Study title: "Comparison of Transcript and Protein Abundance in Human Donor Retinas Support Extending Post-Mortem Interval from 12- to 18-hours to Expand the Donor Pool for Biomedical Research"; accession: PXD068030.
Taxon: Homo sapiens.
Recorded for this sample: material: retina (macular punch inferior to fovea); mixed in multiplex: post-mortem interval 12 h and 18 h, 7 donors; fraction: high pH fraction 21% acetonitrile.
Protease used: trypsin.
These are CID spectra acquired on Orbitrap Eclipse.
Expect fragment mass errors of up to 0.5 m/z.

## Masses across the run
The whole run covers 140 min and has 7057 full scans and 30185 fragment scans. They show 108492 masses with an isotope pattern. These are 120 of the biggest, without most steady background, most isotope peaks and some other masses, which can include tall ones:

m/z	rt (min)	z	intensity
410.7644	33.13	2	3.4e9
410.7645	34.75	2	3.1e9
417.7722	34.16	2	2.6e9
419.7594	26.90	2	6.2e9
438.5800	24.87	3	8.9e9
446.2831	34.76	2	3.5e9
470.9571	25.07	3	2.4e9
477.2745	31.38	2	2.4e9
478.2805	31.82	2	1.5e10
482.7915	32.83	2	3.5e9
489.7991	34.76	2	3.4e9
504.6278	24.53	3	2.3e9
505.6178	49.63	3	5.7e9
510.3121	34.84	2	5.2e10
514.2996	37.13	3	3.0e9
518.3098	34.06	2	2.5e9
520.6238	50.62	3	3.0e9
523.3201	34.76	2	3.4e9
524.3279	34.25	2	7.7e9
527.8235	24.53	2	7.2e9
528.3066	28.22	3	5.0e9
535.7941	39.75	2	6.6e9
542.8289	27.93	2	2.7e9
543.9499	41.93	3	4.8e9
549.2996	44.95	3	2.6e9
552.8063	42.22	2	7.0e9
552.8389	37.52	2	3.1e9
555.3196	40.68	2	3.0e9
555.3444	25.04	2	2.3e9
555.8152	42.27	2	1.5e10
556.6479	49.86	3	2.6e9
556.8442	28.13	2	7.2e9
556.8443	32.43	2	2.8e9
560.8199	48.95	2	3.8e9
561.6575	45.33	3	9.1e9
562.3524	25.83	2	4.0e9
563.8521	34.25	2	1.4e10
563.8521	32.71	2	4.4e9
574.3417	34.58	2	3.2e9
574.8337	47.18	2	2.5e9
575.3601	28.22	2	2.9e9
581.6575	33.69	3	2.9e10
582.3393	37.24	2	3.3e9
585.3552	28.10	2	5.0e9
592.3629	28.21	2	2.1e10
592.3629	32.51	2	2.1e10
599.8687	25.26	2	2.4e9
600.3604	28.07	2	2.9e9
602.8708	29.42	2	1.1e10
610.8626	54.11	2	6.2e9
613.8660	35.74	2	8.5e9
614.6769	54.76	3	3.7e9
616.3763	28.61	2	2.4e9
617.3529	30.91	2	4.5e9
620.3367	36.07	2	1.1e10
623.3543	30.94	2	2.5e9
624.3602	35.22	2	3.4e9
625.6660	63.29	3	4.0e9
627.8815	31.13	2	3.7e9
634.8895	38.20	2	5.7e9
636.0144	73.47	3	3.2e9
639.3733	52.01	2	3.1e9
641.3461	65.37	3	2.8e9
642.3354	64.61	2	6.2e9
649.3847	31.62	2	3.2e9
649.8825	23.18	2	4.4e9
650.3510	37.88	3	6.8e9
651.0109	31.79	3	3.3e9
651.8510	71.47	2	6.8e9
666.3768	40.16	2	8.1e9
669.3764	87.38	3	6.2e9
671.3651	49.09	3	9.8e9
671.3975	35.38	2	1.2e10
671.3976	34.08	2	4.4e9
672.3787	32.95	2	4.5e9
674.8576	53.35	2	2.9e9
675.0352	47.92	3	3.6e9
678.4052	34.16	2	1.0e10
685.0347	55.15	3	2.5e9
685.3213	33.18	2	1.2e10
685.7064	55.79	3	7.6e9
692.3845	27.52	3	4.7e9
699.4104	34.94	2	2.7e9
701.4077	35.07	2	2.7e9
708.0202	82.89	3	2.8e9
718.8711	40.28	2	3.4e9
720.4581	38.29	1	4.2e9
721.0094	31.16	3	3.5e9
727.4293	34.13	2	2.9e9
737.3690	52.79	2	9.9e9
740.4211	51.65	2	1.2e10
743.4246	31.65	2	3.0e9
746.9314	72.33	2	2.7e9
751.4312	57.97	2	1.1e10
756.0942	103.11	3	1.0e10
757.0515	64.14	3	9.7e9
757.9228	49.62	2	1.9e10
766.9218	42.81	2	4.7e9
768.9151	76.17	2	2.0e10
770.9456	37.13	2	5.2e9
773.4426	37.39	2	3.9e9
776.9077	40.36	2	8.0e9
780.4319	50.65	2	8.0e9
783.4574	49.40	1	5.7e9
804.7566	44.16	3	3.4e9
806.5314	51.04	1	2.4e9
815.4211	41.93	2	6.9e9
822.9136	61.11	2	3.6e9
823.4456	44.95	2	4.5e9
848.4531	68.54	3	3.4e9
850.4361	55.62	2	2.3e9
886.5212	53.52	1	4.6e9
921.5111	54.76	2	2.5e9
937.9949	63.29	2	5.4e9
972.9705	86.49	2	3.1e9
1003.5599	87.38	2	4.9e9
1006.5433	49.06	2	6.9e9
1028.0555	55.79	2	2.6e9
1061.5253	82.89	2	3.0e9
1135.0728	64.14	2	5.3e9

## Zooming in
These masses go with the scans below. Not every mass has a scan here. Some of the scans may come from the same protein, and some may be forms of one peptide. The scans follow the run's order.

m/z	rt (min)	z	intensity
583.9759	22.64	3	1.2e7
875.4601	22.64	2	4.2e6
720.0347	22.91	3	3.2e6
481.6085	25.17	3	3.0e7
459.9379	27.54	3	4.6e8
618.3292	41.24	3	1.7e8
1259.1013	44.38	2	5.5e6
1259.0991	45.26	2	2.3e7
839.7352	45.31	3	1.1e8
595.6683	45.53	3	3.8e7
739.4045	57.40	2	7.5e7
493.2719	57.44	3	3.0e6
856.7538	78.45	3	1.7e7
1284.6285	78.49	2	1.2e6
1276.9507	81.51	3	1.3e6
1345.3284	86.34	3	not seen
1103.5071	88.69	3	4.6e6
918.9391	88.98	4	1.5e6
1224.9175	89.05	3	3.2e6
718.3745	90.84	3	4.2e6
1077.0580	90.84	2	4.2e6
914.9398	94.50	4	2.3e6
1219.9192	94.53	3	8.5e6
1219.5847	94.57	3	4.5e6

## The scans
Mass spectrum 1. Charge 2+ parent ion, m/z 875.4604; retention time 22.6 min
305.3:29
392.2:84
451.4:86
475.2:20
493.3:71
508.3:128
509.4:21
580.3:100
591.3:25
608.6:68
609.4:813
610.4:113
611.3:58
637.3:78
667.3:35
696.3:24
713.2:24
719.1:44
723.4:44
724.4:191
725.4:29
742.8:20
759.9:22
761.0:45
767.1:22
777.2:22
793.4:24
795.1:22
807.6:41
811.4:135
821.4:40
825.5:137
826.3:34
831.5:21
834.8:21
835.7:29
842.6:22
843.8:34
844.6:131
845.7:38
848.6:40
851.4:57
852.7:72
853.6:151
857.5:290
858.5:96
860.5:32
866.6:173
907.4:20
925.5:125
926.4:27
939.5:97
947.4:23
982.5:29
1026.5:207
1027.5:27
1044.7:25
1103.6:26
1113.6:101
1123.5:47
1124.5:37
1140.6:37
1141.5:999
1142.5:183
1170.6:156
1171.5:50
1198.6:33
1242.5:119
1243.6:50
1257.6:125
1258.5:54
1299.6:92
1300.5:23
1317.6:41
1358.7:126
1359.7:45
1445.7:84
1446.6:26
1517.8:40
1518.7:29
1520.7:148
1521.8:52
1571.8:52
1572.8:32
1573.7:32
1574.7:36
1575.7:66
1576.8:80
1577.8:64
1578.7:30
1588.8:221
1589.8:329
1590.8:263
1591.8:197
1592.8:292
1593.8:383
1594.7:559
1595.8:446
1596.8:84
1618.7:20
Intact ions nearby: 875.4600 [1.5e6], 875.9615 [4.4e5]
Explained peaks: b9 = 1141.5; y3 = 609.4; y7 or b8 = 1026.5; y4 or b5 = 724.4; b9 isotope = 1142.5; prec-H2O++ = 866.6; y9 = 1170.6; y5 = 825.5; b6 = 811.4; y2 = 508.3; y11 = 1358.7; b7 = 925.5; y10 = 1257.6; b10 = 1242.5; y3 isotope = 610.4; y8 = 1113.6; b3 = 580.3; y6 = 939.5; b11 = 1299.6; y1 = 451.4; b1 = 392.2; b4 = 637.3; b2 = 493.3; y10 isotope = 1258.5; b10 isotope = 1243.6; y9 isotope = 1171.5; b9-H2O = 1123.5; y11 isotope = 1359.7; y5 isotope = 826.3; b7 isotope = 926.4; y3-H2O = 591.3; b6-H2O = 793.4; b11 isotope = 1300.5; y2 isotope = 509.4; b2-H2O = 475.2; b7-H2O = 907.4
Peptide: [TMTpro]-STSGSSNTDTGK[TMTpro]
Chance of being right: 99%

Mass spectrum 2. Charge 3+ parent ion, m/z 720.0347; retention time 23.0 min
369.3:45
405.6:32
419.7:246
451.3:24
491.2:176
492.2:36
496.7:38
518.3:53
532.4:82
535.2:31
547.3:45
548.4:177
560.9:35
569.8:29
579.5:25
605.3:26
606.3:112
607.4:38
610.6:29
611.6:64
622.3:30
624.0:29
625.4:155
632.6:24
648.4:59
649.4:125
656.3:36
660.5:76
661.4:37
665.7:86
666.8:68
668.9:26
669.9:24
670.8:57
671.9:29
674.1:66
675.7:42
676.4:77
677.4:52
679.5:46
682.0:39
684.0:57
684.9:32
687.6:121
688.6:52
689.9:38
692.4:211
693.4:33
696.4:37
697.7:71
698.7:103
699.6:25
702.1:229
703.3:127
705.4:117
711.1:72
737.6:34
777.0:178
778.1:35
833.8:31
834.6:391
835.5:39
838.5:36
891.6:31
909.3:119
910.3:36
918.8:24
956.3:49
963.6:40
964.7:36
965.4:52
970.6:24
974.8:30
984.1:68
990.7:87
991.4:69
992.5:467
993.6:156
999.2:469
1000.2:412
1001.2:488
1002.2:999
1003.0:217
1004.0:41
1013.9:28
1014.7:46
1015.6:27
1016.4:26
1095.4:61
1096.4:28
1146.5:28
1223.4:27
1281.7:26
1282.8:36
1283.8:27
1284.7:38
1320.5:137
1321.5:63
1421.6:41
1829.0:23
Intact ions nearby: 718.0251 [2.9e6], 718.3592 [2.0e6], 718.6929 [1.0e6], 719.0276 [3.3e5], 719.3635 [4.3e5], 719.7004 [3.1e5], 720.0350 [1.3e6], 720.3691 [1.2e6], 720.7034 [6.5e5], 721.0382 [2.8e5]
Explained peaks: b14++ = 992.5; b11++ = 834.6; b2++ = 419.7; b10++ = 777.0; y10++ = 548.4; y4 = 491.2; b7++ = 625.4; y13 = 1320.5; y8 = 909.3; y5 = 606.3; b5++ = 532.4; y13 isotope = 1321.5; y10 = 1095.4; b1++ = 369.3; y14 = 1421.6; y5 isotope = 607.4; y4 isotope = 492.2; b2 = 838.5; y8 isotope = 910.3; b6++ = 560.9; b1 = 737.6; b12++ = 891.6; y10 isotope = 1096.4; y12 = 1223.4; b8++ = 668.9
Peptide: [TMTpro]-K[TMTpro]TPGAGESSEDNSDR
Chance of being right: 99%

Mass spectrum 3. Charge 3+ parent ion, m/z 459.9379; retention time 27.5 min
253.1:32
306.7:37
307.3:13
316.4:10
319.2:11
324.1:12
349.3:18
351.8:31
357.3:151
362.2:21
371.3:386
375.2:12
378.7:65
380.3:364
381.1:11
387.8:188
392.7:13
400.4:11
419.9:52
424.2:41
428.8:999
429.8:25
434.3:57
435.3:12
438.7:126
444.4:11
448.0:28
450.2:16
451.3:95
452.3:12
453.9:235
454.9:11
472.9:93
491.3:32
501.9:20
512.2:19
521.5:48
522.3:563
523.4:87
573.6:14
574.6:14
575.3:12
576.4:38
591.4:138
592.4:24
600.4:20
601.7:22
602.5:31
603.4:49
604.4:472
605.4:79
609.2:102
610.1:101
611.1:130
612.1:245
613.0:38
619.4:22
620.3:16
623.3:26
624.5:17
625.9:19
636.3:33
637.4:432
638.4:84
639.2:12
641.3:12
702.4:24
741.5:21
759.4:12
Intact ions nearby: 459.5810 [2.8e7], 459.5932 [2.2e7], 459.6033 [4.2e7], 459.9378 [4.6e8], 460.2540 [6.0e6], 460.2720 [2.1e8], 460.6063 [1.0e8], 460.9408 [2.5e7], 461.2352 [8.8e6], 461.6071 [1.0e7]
Explained peaks: b5++ = 428.8; y2 = 522.3; b3 = 604.4; y3 = 637.4; b4++ = 371.3; prec-H2O+++ = 453.9; y4++ = 387.8; y1 = 451.3; y2 isotope = 523.4; y3 isotope = 638.4; b3 isotope = 605.4; y1-NH3 = 434.3; a3 = 576.4; y3-H2O = 619.4; b4 = 741.5; y1-NH3 isotope = 435.3; y1 isotope = 452.3
Peptide: [TMTpro]-AEVHDAK[TMTpro]
Chance of being right: 95%

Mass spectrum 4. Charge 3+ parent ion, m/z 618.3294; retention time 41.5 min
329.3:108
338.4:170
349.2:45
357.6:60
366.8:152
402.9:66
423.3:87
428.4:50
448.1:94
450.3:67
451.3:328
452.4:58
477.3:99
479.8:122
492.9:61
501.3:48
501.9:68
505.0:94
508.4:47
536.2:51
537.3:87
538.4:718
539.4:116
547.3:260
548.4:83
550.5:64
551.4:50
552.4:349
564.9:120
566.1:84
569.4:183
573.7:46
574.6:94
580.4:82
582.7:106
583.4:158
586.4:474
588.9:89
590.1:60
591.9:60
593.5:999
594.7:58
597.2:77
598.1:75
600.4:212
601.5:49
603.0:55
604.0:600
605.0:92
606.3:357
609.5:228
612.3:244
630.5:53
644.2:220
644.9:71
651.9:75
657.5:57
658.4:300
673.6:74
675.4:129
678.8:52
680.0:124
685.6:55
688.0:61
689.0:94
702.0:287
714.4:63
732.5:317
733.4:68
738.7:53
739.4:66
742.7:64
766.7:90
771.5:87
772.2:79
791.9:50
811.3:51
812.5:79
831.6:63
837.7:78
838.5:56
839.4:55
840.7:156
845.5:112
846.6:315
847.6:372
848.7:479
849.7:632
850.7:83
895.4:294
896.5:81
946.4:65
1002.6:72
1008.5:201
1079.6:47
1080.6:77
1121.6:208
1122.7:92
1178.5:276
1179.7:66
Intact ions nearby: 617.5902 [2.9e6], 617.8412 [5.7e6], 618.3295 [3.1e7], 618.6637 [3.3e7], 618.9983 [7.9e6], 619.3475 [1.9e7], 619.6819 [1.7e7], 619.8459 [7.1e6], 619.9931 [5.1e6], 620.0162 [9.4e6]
Explained peaks: y2 = 538.4; b3 = 606.3; b7-H2O++ = 552.4; y1 = 451.3; y4 = 732.5; b9++ = 658.4; b5 = 895.4; b10++ = 702.0; b8 = 1178.5; prec-H2O+++ = 612.3; b7 = 1121.6; b6 = 1008.5; y3++ = 338.4; y4++ = 366.8; y3 = 675.4; y9-H2O++ = 680.0; y6++ = 479.8; y2 isotope = 539.4; y5 = 845.5; b2 = 477.3; y9++ = 689.0; b6++ = 505.0; b5++ = 448.1; b7 isotope = 1122.7; y5++ = 423.3; b5 isotope = 896.5; y4 isotope = 733.4; b8 isotope = 1179.7; y1 isotope = 452.4
Peptide: [TMTpro]-GDEC[Carbamidomethyl]ELLGHSK[TMTpro]
Chance of being right: 99%

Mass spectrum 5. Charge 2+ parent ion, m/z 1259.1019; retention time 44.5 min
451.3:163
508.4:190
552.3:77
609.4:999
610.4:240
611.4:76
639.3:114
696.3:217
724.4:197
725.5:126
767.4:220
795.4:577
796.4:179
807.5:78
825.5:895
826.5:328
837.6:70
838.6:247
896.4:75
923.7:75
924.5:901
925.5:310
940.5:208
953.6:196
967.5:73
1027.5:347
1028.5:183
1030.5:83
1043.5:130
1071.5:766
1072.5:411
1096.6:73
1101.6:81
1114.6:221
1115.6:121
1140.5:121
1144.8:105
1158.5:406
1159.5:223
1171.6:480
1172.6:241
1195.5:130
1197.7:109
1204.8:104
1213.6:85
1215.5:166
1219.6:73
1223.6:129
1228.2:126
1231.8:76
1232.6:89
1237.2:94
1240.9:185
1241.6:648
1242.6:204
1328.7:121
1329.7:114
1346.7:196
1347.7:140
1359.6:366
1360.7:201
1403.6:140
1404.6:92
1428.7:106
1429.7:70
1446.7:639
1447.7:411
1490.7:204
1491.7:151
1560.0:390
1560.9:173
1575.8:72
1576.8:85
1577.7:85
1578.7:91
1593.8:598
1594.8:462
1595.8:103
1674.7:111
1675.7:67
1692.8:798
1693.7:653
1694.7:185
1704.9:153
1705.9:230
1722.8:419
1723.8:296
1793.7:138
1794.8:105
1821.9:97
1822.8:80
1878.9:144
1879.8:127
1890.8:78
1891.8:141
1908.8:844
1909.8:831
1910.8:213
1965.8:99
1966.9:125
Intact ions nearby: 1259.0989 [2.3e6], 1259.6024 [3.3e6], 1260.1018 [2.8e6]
Relative to scan 1, the neutral mass is about 767.28 Da heavier. The peaks in common include that scan's y1, y2, y3 and y5. Shifted by that mass: that scan's b7 to 1692.8 (b14 here), b9 to 1908.8 (b16 here).
Explained peaks: y3 = 609.4; b6 = 924.5; y5 = 825.5; b16 = 1908.8; b16 isotope = 1909.8; b14 = 1692.8; b7 = 1071.5; b14 isotope = 1693.7; b9-H2O or y10-NH3 = 1241.6; y12 = 1446.7; y13 = 1593.8; b5 = 795.4; y9 = 1171.6; y13 isotope = 1594.8; y14 = 1722.8; b7 isotope = 1072.5; y12 isotope = 1447.7; b8 = 1158.5; y11 = 1359.6; y7 = 1027.5; y5 isotope = 826.5; b6 isotope = 925.5; y14 isotope = 1723.8; y9 isotope = 1172.6; y3 isotope = 610.4; b8 isotope = 1159.5; y8 = 1114.6; a5 = 767.4; b4 = 696.3; y6 = 940.5; b12 = 1490.7; y11 isotope = 1360.7; y4 = 724.4; b10 = 1346.7; y2 = 508.4; y7 isotope = 1028.5; b5 isotope = 796.4; y1 = 451.3; b12 isotope = 1491.7; y16 = 1878.9; b16-NH3 = 1891.8; b11 = 1403.6; b10 isotope = 1347.7; b15 = 1793.7; a7 = 1043.5; y16 isotope = 1879.8; y17 isotope = 1966.9; b8-H2O = 1140.5; b10-H2O = 1328.7; y8 isotope = 1115.6; b10-H2O isotope = 1329.7; b3 = 639.3; b14-H2O = 1674.7; b15 isotope = 1794.8; y17 = 1965.8; y15 = 1821.9; b11 isotope = 1404.6; y13-NH3 = 1576.8; y15 isotope = 1822.8; b16-H2O = 1890.8; y5-H2O = 807.5; b2 = 552.3; a6 = 896.4; y8-H2O = 1096.6; y13-H2O = 1575.8
Peptide: [TMTpro]-SC[Carbamidomethyl]SGVEFSTSGSSN[Deamidated]TDTGK[TMTpro]
Chance of being right: 99%

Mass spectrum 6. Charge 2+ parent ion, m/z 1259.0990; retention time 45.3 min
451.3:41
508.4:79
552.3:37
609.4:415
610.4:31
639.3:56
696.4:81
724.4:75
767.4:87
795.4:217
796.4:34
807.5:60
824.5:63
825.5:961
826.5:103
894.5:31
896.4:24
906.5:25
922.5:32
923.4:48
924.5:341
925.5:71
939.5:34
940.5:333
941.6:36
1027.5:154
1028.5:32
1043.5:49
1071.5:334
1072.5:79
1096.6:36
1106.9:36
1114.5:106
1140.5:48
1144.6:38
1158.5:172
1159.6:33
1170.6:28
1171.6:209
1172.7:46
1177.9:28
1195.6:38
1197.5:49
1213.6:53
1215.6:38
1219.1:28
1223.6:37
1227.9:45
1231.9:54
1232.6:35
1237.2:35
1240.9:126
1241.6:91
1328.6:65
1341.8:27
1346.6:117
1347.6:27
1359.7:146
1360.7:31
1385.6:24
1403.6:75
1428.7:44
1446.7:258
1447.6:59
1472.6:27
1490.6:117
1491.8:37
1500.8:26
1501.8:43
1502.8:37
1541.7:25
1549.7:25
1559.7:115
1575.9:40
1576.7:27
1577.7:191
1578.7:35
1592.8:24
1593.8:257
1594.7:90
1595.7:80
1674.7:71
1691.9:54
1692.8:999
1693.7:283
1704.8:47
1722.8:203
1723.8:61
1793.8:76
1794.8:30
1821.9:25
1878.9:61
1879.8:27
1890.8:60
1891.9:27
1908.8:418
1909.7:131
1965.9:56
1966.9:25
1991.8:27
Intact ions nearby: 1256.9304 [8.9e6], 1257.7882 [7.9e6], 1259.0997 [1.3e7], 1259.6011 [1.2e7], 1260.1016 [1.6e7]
Same precursor as scan 5. Shared peaks include that scan's y9, y11, y12, y13, y14, y15, y16 and y17.
Explained peaks: b14 = 1692.8; y5 = 825.5; b16 = 1908.8; y3 = 609.4; b6 = 924.5; b7 = 1071.5; y6 = 940.5; b14 isotope = 1693.7; y12 = 1446.7; y13 = 1593.8; b5 = 795.4; y9 = 1171.6; y14 = 1722.8; b13 = 1577.7; b8 = 1158.5; y7 = 1027.5; y11 = 1359.7; b16 isotope = 1909.7; b10 = 1346.6; b12 = 1490.6; b13-H2O = 1559.7; y8 = 1114.5; y5 isotope = 826.5; b9-H2O or y10-NH3 = 1241.6; y13 isotope = 1594.7; a5 = 767.4; b4 = 696.4; b7 isotope = 1072.5; y2 = 508.4; b15 = 1793.8; y4 = 724.4; b11 = 1403.6; b6 isotope = 925.5; b14-H2O = 1674.7; b10-H2O = 1328.6; y14 isotope = 1723.8; y16 = 1878.9; y5-H2O = 807.5; b16-H2O = 1890.8; y12 isotope = 1447.6; b3 = 639.3; y17 = 1965.9; a7 = 1043.5; b8-H2O = 1140.5; y6-NH3 = 923.4; y14-H2O = 1704.8; y9 isotope = 1172.7; y12-H2O = 1428.7; y1 = 451.3; b12 isotope = 1491.8; b2 = 552.3; y8-H2O = 1096.6; y6 isotope = 941.6; b13 isotope = 1578.7; b5 isotope = 796.4; b8 isotope = 1159.6; y6-H2O = 922.5; y7 isotope = 1028.5; y11 isotope = 1360.7; y3 isotope = 610.4; b15 isotope = 1794.8; b12-H2O = 1472.6; y16 isotope = 1879.8; b10 isotope = 1347.6; b17-H2O = 1991.8; a13 = 1549.7; y15 = 1821.9; b6-H2O = 906.5; y17 isotope = 1966.9; a6 = 896.4; b11-H2O = 1385.6
Peptide: [TMTpro]-SC[Carbamidomethyl]SGVEFSTSGSSN[Deamidated]TDTGK[TMTpro]
Chance of being right: 99%

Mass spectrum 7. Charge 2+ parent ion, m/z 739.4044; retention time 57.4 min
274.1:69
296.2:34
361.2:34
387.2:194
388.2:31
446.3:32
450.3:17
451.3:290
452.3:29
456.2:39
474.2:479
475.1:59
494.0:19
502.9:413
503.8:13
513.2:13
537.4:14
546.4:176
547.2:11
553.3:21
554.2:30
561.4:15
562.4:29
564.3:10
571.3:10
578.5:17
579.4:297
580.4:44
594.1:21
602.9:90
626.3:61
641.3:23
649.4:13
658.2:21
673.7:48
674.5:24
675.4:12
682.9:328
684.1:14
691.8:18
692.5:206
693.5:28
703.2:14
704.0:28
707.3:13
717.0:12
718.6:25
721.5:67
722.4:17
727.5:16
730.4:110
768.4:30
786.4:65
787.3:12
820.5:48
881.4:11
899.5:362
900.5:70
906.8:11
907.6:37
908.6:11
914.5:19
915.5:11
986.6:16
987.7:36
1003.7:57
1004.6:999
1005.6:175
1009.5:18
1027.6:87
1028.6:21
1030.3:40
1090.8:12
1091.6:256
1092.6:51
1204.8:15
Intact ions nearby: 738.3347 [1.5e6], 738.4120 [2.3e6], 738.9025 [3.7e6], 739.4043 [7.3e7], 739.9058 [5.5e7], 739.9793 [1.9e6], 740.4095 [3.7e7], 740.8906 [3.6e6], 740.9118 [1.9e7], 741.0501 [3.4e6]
Explained peaks: y6 = 1004.6; b4 = 474.2; y6++ = 502.9; b8 = 899.5; y9++ = 682.9; y2 = 579.4; y1 = 451.3; y7 = 1091.6; y3 = 692.5; b3 = 387.2; y7++ = 546.4; y6 isotope = 1005.6; prec-H2O++ = 730.4; y8++ = 602.9; b9 = 1027.6; b8 isotope = 900.5; b2 = 274.1; b7 = 786.4; b4 isotope = 475.1; y7 isotope = 1092.6; y4 = 820.5; y2 isotope = 580.4; b4-H2O = 456.2; y5 = 907.6; y6-NH3 = 987.7; a4 = 446.3; b3 isotope = 388.2; b7-H2O = 768.4; y2-NH3 = 562.4; y1 isotope = 452.3; y3 isotope = 693.5; b6-NH3 = 641.3; b9 isotope = 1028.6; b6 = 658.2; b5-H2O = 553.3; b7 isotope = 787.3; y5 isotope = 908.6
Peptide: [Acetyl]-AC[Carbamidomethyl]LSPSQLQK[TMTpro]
Chance of being right: 99%

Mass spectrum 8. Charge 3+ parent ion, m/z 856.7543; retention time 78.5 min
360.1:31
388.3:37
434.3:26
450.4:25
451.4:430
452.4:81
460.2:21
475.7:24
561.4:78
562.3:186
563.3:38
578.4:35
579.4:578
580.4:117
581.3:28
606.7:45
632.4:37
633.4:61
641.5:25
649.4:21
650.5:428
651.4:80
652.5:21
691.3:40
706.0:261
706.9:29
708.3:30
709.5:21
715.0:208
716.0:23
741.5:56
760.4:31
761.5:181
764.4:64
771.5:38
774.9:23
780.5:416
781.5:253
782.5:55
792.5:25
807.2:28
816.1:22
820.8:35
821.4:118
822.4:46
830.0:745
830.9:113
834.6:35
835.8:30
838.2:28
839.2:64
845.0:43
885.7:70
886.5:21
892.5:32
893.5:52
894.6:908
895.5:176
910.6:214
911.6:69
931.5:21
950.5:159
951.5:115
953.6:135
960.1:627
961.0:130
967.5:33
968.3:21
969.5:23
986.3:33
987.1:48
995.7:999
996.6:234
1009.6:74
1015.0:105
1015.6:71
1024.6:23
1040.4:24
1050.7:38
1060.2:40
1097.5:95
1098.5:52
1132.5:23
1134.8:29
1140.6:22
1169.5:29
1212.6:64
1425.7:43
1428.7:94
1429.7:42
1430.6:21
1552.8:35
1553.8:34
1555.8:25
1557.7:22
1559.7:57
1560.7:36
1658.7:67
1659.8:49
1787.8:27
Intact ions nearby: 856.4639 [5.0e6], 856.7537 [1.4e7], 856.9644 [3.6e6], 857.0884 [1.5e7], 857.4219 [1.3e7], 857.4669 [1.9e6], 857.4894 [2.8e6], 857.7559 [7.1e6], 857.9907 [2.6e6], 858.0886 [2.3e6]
Explained peaks: b15++ = 995.7; b13++ = 894.6; b12++ = 830.0; b14++ = 960.1; y2 = 579.4; y1 = 451.4; y3 = 650.5; b11++ = 780.5; b10-H2O++ = 706.0; y4 = 781.5; y5 = 910.6; b10++ = 715.0; b6 = 950.5; b5 = 821.4; y2 isotope = 580.4; b6 isotope = 951.5; b7 = 1097.5; b10 = 1428.7; y1 isotope = 452.4; y3 isotope = 651.4; y2-H2O = 561.4; y6 = 1009.6; y5 isotope = 911.6; b12 = 1658.7; b8 = 1212.6; y3-NH3 = 633.4; b11 = 1559.7; y4 isotope = 782.5; y5-NH3 = 893.5; b7 isotope = 1098.5; b12 isotope = 1659.8; b5 isotope = 822.4; b10 isotope = 1429.7; y3-H2O = 632.4; b11 isotope = 1560.7; b4 = 708.3; b13 = 1787.8; y1-NH3 = 434.3; y7 = 1140.6
Peptide: [TMTpro]-DNSSLEFDSEMVEMAQK[TMTpro]
Chance of being right: 99%

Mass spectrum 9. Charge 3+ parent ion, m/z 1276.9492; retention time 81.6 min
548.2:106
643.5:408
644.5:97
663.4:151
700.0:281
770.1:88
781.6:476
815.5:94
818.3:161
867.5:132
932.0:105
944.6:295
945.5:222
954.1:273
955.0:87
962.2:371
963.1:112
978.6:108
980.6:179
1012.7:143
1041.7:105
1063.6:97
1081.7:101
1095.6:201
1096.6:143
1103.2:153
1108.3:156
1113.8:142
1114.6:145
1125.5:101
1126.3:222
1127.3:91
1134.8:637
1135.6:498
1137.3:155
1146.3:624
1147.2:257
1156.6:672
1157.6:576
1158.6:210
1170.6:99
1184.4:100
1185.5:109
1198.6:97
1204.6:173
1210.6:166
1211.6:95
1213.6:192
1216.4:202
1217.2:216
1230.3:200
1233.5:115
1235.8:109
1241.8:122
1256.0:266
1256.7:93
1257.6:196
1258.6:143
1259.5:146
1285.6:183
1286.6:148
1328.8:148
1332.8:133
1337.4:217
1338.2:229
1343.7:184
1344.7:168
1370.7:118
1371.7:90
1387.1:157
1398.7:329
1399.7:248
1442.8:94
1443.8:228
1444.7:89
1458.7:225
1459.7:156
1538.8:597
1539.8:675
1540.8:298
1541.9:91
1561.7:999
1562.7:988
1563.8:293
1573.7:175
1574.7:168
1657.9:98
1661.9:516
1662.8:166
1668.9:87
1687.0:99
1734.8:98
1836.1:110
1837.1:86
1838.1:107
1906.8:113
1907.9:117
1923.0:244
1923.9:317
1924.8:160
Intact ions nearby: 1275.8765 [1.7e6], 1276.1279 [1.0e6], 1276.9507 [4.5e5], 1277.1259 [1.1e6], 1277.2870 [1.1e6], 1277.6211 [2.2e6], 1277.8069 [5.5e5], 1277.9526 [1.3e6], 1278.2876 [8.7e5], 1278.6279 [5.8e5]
Explained peaks: b10 = 1561.7; b10 isotope = 1562.7; y10 = 1156.6; y21++ = 1134.8; b17++ = 1146.3; y14 = 1538.8; y10 isotope = 1157.6; b10++ = 781.6; b8++ = 643.5; y18++ = 962.2; b9 = 1398.7; y18 isotope = 1923.9; y8 = 944.6; b9++ = 700.0; b13++ = 954.1; b9 isotope = 1399.7; y18 = 1923.0; y26++ = 1458.7; y8 isotope = 945.5; b21++ = 1337.4; y22++ = 1216.4; b19++ = 1230.3; y11 = 1257.6; b8 = 1285.6; b3 = 663.4; y19++ = 1012.7; y11 isotope = 1258.6; y12 = 1370.7; b13 isotope = 1907.9; b13 = 1906.8; b16++ = 1081.7; b7 = 1170.6; y7 = 815.5; y12 isotope = 1371.7; y14++ = 770.1
Peptide: [TMTpro]-RSDSYQEDIYPM[Oxidation]TPGTEPALTPDEWLGGINR
Chance of being right: 99%

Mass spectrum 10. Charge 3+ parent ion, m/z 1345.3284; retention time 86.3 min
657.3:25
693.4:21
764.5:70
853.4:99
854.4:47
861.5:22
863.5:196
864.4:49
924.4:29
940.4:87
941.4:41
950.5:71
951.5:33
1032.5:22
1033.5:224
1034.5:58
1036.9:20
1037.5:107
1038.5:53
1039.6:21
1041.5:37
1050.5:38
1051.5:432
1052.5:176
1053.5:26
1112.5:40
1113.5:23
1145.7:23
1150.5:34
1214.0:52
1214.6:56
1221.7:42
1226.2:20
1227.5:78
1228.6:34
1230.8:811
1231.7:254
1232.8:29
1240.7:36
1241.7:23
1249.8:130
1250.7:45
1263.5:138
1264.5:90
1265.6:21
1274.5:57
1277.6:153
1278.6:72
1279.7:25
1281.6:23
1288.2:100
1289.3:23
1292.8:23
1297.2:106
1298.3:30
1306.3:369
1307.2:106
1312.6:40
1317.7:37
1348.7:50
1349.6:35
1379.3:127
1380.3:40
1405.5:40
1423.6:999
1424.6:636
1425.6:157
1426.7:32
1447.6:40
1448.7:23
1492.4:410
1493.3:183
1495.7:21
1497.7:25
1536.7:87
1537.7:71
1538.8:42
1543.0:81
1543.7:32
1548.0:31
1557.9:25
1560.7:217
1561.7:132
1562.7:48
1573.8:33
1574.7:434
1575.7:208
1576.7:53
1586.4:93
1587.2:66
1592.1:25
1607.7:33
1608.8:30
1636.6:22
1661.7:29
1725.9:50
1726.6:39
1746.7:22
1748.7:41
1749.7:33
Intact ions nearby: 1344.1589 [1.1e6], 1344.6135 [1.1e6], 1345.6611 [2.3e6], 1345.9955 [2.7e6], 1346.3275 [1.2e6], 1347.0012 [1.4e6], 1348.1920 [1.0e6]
Explained peaks: y13 = 1423.6; y22++ = 1230.8; y13 isotope = 1424.6; b13 = 1574.7; b8 = 1051.5; y27++ = 1492.4; b22++ = 1306.3; b8-H2O = 1033.5; b13 isotope = 1575.7; b6 = 863.5; b8 isotope = 1052.5; b10 = 1277.6; b21++ = 1249.8; y25++ = 1379.3; b22-H2O++ = 1297.2; y7 = 853.4; y29++ = 1586.4; y14 = 1536.7; y8 = 940.4; y28++ = 1543.0; y11 = 1227.5; b10 isotope = 1278.6; b7 = 950.5; y14 isotope = 1537.7; b5 = 764.5; b8-H2O isotope = 1034.5; b11 = 1348.7; b6 isotope = 864.4; y7 isotope = 854.4; y8 isotope = 941.4; y10 = 1112.5; y9 = 1041.5; b11 isotope = 1349.6; y11 isotope = 1228.6; b7 isotope = 951.5; y5 = 657.3; y10 isotope = 1113.5; b4 = 693.4
Peptide: [TMTpro]-EASTAVSTPEAPEPPSQEQWAIPVDATSPVGDFYR
Chance of being right: 99%

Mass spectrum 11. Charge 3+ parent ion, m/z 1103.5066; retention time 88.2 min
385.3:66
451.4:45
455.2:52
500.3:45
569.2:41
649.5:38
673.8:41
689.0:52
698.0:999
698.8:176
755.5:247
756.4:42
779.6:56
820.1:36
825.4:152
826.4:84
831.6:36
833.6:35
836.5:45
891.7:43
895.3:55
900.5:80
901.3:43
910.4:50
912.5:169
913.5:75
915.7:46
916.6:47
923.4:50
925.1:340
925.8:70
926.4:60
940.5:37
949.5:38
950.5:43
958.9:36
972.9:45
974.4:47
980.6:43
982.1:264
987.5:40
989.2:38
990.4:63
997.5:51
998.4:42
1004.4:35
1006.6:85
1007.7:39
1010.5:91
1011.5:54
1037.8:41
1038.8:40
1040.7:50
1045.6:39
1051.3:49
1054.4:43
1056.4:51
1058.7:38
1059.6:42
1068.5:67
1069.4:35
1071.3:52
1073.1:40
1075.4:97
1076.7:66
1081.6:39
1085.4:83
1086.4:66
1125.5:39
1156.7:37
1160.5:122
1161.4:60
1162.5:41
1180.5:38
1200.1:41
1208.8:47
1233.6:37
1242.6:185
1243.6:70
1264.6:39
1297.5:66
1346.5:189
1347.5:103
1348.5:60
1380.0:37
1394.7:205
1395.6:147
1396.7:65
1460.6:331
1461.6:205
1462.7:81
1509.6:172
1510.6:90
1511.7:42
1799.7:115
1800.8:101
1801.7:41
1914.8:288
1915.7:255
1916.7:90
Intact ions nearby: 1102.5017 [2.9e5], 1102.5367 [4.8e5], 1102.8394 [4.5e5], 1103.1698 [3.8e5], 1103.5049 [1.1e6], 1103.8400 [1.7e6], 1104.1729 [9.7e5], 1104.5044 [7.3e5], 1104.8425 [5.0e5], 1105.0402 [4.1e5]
Explained peaks: y12++ = 698.0; y16++ = 925.1; b9 = 1460.6; b13 = 1914.8; y17++ = 982.1; b13 isotope = 1915.7; y13++ = 755.5; b9 isotope = 1461.6; y12 = 1394.7; b8 = 1346.5; b18++ = 1242.6; y13 = 1509.6; y8 = 912.5; y7 = 825.4; y12 isotope = 1395.6; b7 = 1160.5; b12 = 1799.7; b12 isotope = 1800.8; y18++ = 1075.4; y13 isotope = 1510.6; b14++ = 1006.6; y7 isotope = 826.4; b12++ = 900.5; y8 isotope = 913.5; y11 = 1297.5; y3 = 385.3; b7 isotope = 1161.4; b5 = 910.4; y4 = 500.3; y20++ = 1200.1; y19++ = 1156.7; y14++ = 820.1
Peptide: [TMTpro]-GMC[Carbamidomethyl]EQSYWNPLEDPPC[Carbamidomethyl]QSPLDDPLR
Chance of being right: 99%

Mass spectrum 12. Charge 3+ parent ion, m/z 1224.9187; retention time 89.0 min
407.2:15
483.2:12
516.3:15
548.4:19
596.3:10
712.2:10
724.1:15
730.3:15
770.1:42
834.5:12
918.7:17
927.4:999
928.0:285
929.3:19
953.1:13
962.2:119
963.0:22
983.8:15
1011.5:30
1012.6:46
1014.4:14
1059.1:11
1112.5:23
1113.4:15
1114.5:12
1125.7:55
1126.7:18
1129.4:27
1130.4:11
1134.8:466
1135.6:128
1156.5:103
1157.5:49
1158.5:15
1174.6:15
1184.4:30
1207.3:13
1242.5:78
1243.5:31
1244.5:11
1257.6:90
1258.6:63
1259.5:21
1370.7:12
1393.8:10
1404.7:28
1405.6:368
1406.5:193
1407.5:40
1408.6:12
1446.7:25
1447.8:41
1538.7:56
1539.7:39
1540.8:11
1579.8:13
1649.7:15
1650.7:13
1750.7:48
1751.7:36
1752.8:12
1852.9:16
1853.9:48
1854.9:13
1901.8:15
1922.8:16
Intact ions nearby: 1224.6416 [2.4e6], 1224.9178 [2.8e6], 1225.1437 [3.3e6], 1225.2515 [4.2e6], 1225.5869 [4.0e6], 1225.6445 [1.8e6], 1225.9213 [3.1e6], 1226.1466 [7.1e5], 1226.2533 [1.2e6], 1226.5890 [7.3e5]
Against scan 9, the neutral mass is about 156.09 Da lighter. Shared peaks include that scan's y10, y11, y14, y14++, y18++, y19++ and y21++. Shifted by that mass: that scan's b7 to 1014.4 (b6 here), b8 to 1129.4 (b7 here), b9 to 1242.5 (b8 here), b10 to 1405.6 (b9 here), b13 to 1750.7 (b12 here).
Explained peaks: y8-NH3 = 927.4; y21++ = 1134.8; b9 = 1405.6; b9 isotope = 1406.5; y18++ = 962.2; y10 = 1156.5; y11 = 1257.6; b8 = 1242.5; y11 isotope = 1258.6; y14 = 1538.7; y10 isotope = 1157.5; b12 = 1750.7; y19++ = 1012.6; y14++ = 770.1; y14 isotope = 1539.7; b12 isotope = 1751.7; b8 isotope = 1243.5; b7 = 1129.4; b7-NH3 = 1112.5; b7-NH3 isotope = 1113.4; b6 = 1014.4; b7 isotope = 1130.4
Peptide: [TMTpro]-SDSYQEDIYPM[Oxidation]TPGTEPALTPDEWLGGINR
Chance of being right: 90%

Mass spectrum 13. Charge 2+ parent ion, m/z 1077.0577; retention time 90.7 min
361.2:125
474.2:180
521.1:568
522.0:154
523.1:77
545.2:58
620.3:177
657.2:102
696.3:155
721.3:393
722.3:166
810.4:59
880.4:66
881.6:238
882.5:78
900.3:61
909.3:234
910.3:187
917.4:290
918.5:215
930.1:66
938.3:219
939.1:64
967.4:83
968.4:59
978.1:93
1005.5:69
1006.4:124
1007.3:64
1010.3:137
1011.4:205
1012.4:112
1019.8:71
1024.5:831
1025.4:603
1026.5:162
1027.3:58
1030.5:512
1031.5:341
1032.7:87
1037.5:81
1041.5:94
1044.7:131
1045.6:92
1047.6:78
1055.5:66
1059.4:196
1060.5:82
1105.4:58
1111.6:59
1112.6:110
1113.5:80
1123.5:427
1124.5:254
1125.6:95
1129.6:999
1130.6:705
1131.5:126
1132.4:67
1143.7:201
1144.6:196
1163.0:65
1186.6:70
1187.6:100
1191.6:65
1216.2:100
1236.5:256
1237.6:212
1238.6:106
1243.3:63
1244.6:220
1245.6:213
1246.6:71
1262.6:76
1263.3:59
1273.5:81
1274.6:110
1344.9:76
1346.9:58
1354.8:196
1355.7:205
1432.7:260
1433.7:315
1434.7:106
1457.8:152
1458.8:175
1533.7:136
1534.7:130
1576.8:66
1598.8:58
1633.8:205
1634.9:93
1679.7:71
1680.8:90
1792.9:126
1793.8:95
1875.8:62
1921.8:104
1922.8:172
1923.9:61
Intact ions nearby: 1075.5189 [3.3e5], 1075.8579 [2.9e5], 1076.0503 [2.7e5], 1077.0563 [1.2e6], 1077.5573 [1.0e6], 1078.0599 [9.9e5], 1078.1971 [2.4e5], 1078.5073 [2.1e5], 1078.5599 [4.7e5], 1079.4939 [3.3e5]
Explained peaks: b8 = 1129.6; y10 = 1024.5; b8 isotope = 1130.6; y10 isotope = 1025.4; b7 = 1030.5; y11 = 1123.5; b4 = 721.3; b7 isotope = 1031.5; b6 = 917.4; y14 = 1432.7; y12 = 1236.5; y11 isotope = 1124.5; b6 isotope = 918.5; y12 isotope = 1237.6; y4 = 474.2; b3 = 620.3; b4 isotope = 722.3; y6 = 696.3; b12 = 1457.8; y15 = 1533.7; y15 isotope = 1534.7; b15 = 1792.9; y3 = 361.2; y10-H2O = 1006.4; b16 = 1921.8; b15 isotope = 1793.8; b14 isotope = 1680.8; y9 = 967.4; b14 = 1679.7; b9 = 1186.6; y8 = 880.4; b8-H2O = 1111.6; y9 isotope = 968.4; y5 = 545.2; y11-H2O = 1105.4
Peptide: [TMTpro]-GEETPVIVGSALC[Trioxidation]ALEGR
Chance of being right: 90%

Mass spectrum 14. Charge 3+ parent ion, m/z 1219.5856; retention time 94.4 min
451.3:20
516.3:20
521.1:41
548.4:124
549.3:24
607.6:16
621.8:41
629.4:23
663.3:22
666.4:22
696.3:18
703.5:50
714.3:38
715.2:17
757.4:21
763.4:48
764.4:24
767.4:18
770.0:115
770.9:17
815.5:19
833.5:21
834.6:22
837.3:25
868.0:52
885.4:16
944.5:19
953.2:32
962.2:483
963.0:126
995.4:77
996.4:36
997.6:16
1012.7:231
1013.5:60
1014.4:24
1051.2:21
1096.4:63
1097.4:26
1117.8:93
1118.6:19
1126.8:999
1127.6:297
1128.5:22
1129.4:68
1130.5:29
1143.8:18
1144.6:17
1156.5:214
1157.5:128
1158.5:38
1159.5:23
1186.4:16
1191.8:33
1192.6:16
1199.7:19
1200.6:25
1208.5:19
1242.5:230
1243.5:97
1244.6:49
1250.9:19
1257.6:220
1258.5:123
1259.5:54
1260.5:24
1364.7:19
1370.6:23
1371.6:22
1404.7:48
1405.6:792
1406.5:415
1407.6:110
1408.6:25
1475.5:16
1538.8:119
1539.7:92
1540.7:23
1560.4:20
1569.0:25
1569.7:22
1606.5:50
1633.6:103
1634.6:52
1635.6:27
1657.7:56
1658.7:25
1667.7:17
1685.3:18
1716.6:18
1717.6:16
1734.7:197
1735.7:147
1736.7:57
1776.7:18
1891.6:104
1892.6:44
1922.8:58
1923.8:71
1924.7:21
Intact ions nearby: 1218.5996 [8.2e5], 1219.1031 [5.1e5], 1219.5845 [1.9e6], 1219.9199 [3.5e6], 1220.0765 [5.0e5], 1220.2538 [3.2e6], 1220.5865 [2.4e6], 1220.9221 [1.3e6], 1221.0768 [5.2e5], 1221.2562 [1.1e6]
Against scan 12, the neutral mass is about 16.00 Da lighter. Recurring here: that scan's b8, b9, y10, y11, y14, y14++, y18++ and y19++. Shifted by that mass, divided by the ion's charge: scan 12's b12 to 1734.7, y21++ to 1126.8.
Explained peaks: y21++ = 1126.8; b9 = 1405.6; y18++ = 962.2; b9 isotope = 1406.5; y19++ = 1012.7; b8 = 1242.5; y11 = 1257.6; y10 = 1156.5; b12 = 1734.7; b12 isotope = 1735.7; y10 isotope = 1157.5; y11 isotope = 1258.5; y14 = 1538.8; y14++ = 770.0; b11 = 1633.6; b8 isotope = 1243.5; y14 isotope = 1539.7; b15++ = 995.4; y18 isotope = 1923.8; b7 = 1129.4; y18 = 1922.8; b11 isotope = 1634.6; b7 isotope = 1130.5; b19++ = 1200.6; y12 = 1370.6; y6 = 629.4; y12 isotope = 1371.6; y15++ = 834.6; b4 = 757.4; y5 = 516.3; y8 = 944.5; b5 = 885.4
Peptide: [TMTpro]-SDSYQEDIYPMTPGTEPALTPDEWLGGINR
Chance of being right: 99%

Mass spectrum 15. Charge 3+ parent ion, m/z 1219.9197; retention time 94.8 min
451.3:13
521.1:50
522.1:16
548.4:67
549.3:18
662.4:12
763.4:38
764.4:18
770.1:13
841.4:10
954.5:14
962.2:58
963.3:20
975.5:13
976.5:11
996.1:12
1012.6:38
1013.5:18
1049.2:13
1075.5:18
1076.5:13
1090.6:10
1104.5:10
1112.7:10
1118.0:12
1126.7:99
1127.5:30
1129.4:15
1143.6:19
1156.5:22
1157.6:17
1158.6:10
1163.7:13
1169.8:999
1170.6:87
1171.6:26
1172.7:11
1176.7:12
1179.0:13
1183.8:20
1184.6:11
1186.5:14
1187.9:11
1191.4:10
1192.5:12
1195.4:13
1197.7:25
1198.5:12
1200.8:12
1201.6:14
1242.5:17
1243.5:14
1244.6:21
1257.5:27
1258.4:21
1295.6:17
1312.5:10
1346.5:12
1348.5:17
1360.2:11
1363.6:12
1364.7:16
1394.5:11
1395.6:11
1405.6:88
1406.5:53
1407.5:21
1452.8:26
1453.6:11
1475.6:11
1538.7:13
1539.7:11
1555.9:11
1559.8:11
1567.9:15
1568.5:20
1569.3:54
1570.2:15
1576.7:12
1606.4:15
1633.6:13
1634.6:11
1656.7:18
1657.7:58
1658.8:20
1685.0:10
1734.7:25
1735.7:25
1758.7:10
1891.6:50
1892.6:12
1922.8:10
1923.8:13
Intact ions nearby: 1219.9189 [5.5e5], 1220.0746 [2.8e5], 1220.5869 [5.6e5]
Explained peaks: y21++ = 1126.7; b9 = 1405.6; y18++ = 962.2; b9 isotope = 1406.5; y19++ = 1012.6; y11 = 1257.5; b12 = 1734.7; b12 isotope = 1735.7; y10 = 1156.5; y11 isotope = 1258.4; y10 isotope = 1157.6
Peptide: [TMTpro]-SDSYQEDIYPMTPGTEPALTPDEWLGGINR isolated at M+1
Chance of being right: 85%

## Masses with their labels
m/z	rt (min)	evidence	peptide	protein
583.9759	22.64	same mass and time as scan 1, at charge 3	[TMTpro]-STSGSSNTDTGK[TMTpro]	VDAC2
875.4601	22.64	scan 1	[TMTpro]-STSGSSNTDTGK[TMTpro]	VDAC2
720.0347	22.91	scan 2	[TMTpro]-K[TMTpro]TPGAGESSEDNSDR	SNX29
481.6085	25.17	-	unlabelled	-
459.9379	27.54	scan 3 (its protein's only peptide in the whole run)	[TMTpro]-AEVHDAK[TMTpro]	SFI1 (rests on one peptide)
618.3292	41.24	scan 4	[TMTpro]-GDEC[Carbamidomethyl]ELLGHSK[TMTpro]	TUFM
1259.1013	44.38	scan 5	[TMTpro]-SC[Carbamidomethyl]SGVEFSTSGSSN[Deamidated]TDTGK[TMTpro]	VDAC2
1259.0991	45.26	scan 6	[TMTpro]-SC[Carbamidomethyl]SGVEFSTSGSSN[Deamidated]TDTGK[TMTpro]	VDAC2
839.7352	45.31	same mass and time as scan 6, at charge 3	[TMTpro]-SC[Carbamidomethyl]SGVEFSTSGSSN[Deamidated]TDTGK[TMTpro]	VDAC2
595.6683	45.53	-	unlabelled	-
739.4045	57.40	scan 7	[Acetyl]-AC[Carbamidomethyl]LSPSQLQK[TMTpro]	PHYHD1
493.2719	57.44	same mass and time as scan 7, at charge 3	[Acetyl]-AC[Carbamidomethyl]LSPSQLQK[TMTpro]	PHYHD1
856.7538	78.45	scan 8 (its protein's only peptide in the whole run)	[TMTpro]-DNSSLEFDSEMVEMAQK[TMTpro]	BBS4 (rests on one peptide)
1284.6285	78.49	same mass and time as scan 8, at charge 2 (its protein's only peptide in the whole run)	[TMTpro]-DNSSLEFDSEMVEMAQK[TMTpro]	BBS4 (rests on one peptide)
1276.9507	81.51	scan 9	[TMTpro]-RSDSYQEDIYPM[Oxidation]TPGTEPALTPDEWLGGINR	CORO2B
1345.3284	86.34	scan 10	[TMTpro]-EASTAVSTPEAPEPPSQEQWAIPVDATSPVGDFYR	SKIC2
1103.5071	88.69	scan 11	[TMTpro]-GMC[Carbamidomethyl]EQSYWNPLEDPPC[Carbamidomethyl]QSPLDDPLR	TTC7B
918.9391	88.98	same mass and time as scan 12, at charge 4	[TMTpro]-SDSYQEDIYPM[Oxidation]TPGTEPALTPDEWLGGINR	CORO2B
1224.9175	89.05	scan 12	[TMTpro]-SDSYQEDIYPM[Oxidation]TPGTEPALTPDEWLGGINR	CORO2B
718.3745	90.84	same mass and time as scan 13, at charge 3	[TMTpro]-GEETPVIVGSALC[Trioxidation]ALEGR	TUFM
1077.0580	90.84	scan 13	[TMTpro]-GEETPVIVGSALC[Trioxidation]ALEGR	TUFM
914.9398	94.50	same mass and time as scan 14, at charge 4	[TMTpro]-SDSYQEDIYPMTPGTEPALTPDEWLGGINR	CORO2B
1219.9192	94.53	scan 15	[TMTpro]-SDSYQEDIYPMTPGTEPALTPDEWLGGINR isolated at M+1	CORO2B
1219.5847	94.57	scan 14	[TMTpro]-SDSYQEDIYPMTPGTEPALTPDEWLGGINR	CORO2B

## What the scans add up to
- Scans 1, 5 and 6: 2 peptides of Non-selective voltage-gated ion channel VDAC2 (VDAC2, P45880). These scans cover residues 46-64 of its 294 residues.
- Scans 4 and 13: 2 peptides of Elongation factor Tu, mitochondrial (TUFM, P49411). These scans cover residues 213-230 and 290-300 of its 455 residues.
- Scans 9, 12, 14 and 15: 2 peptides of Coronin-2B (CORO2B, Q9UQ03). These scans cover residues 360-390 of its 480 residues.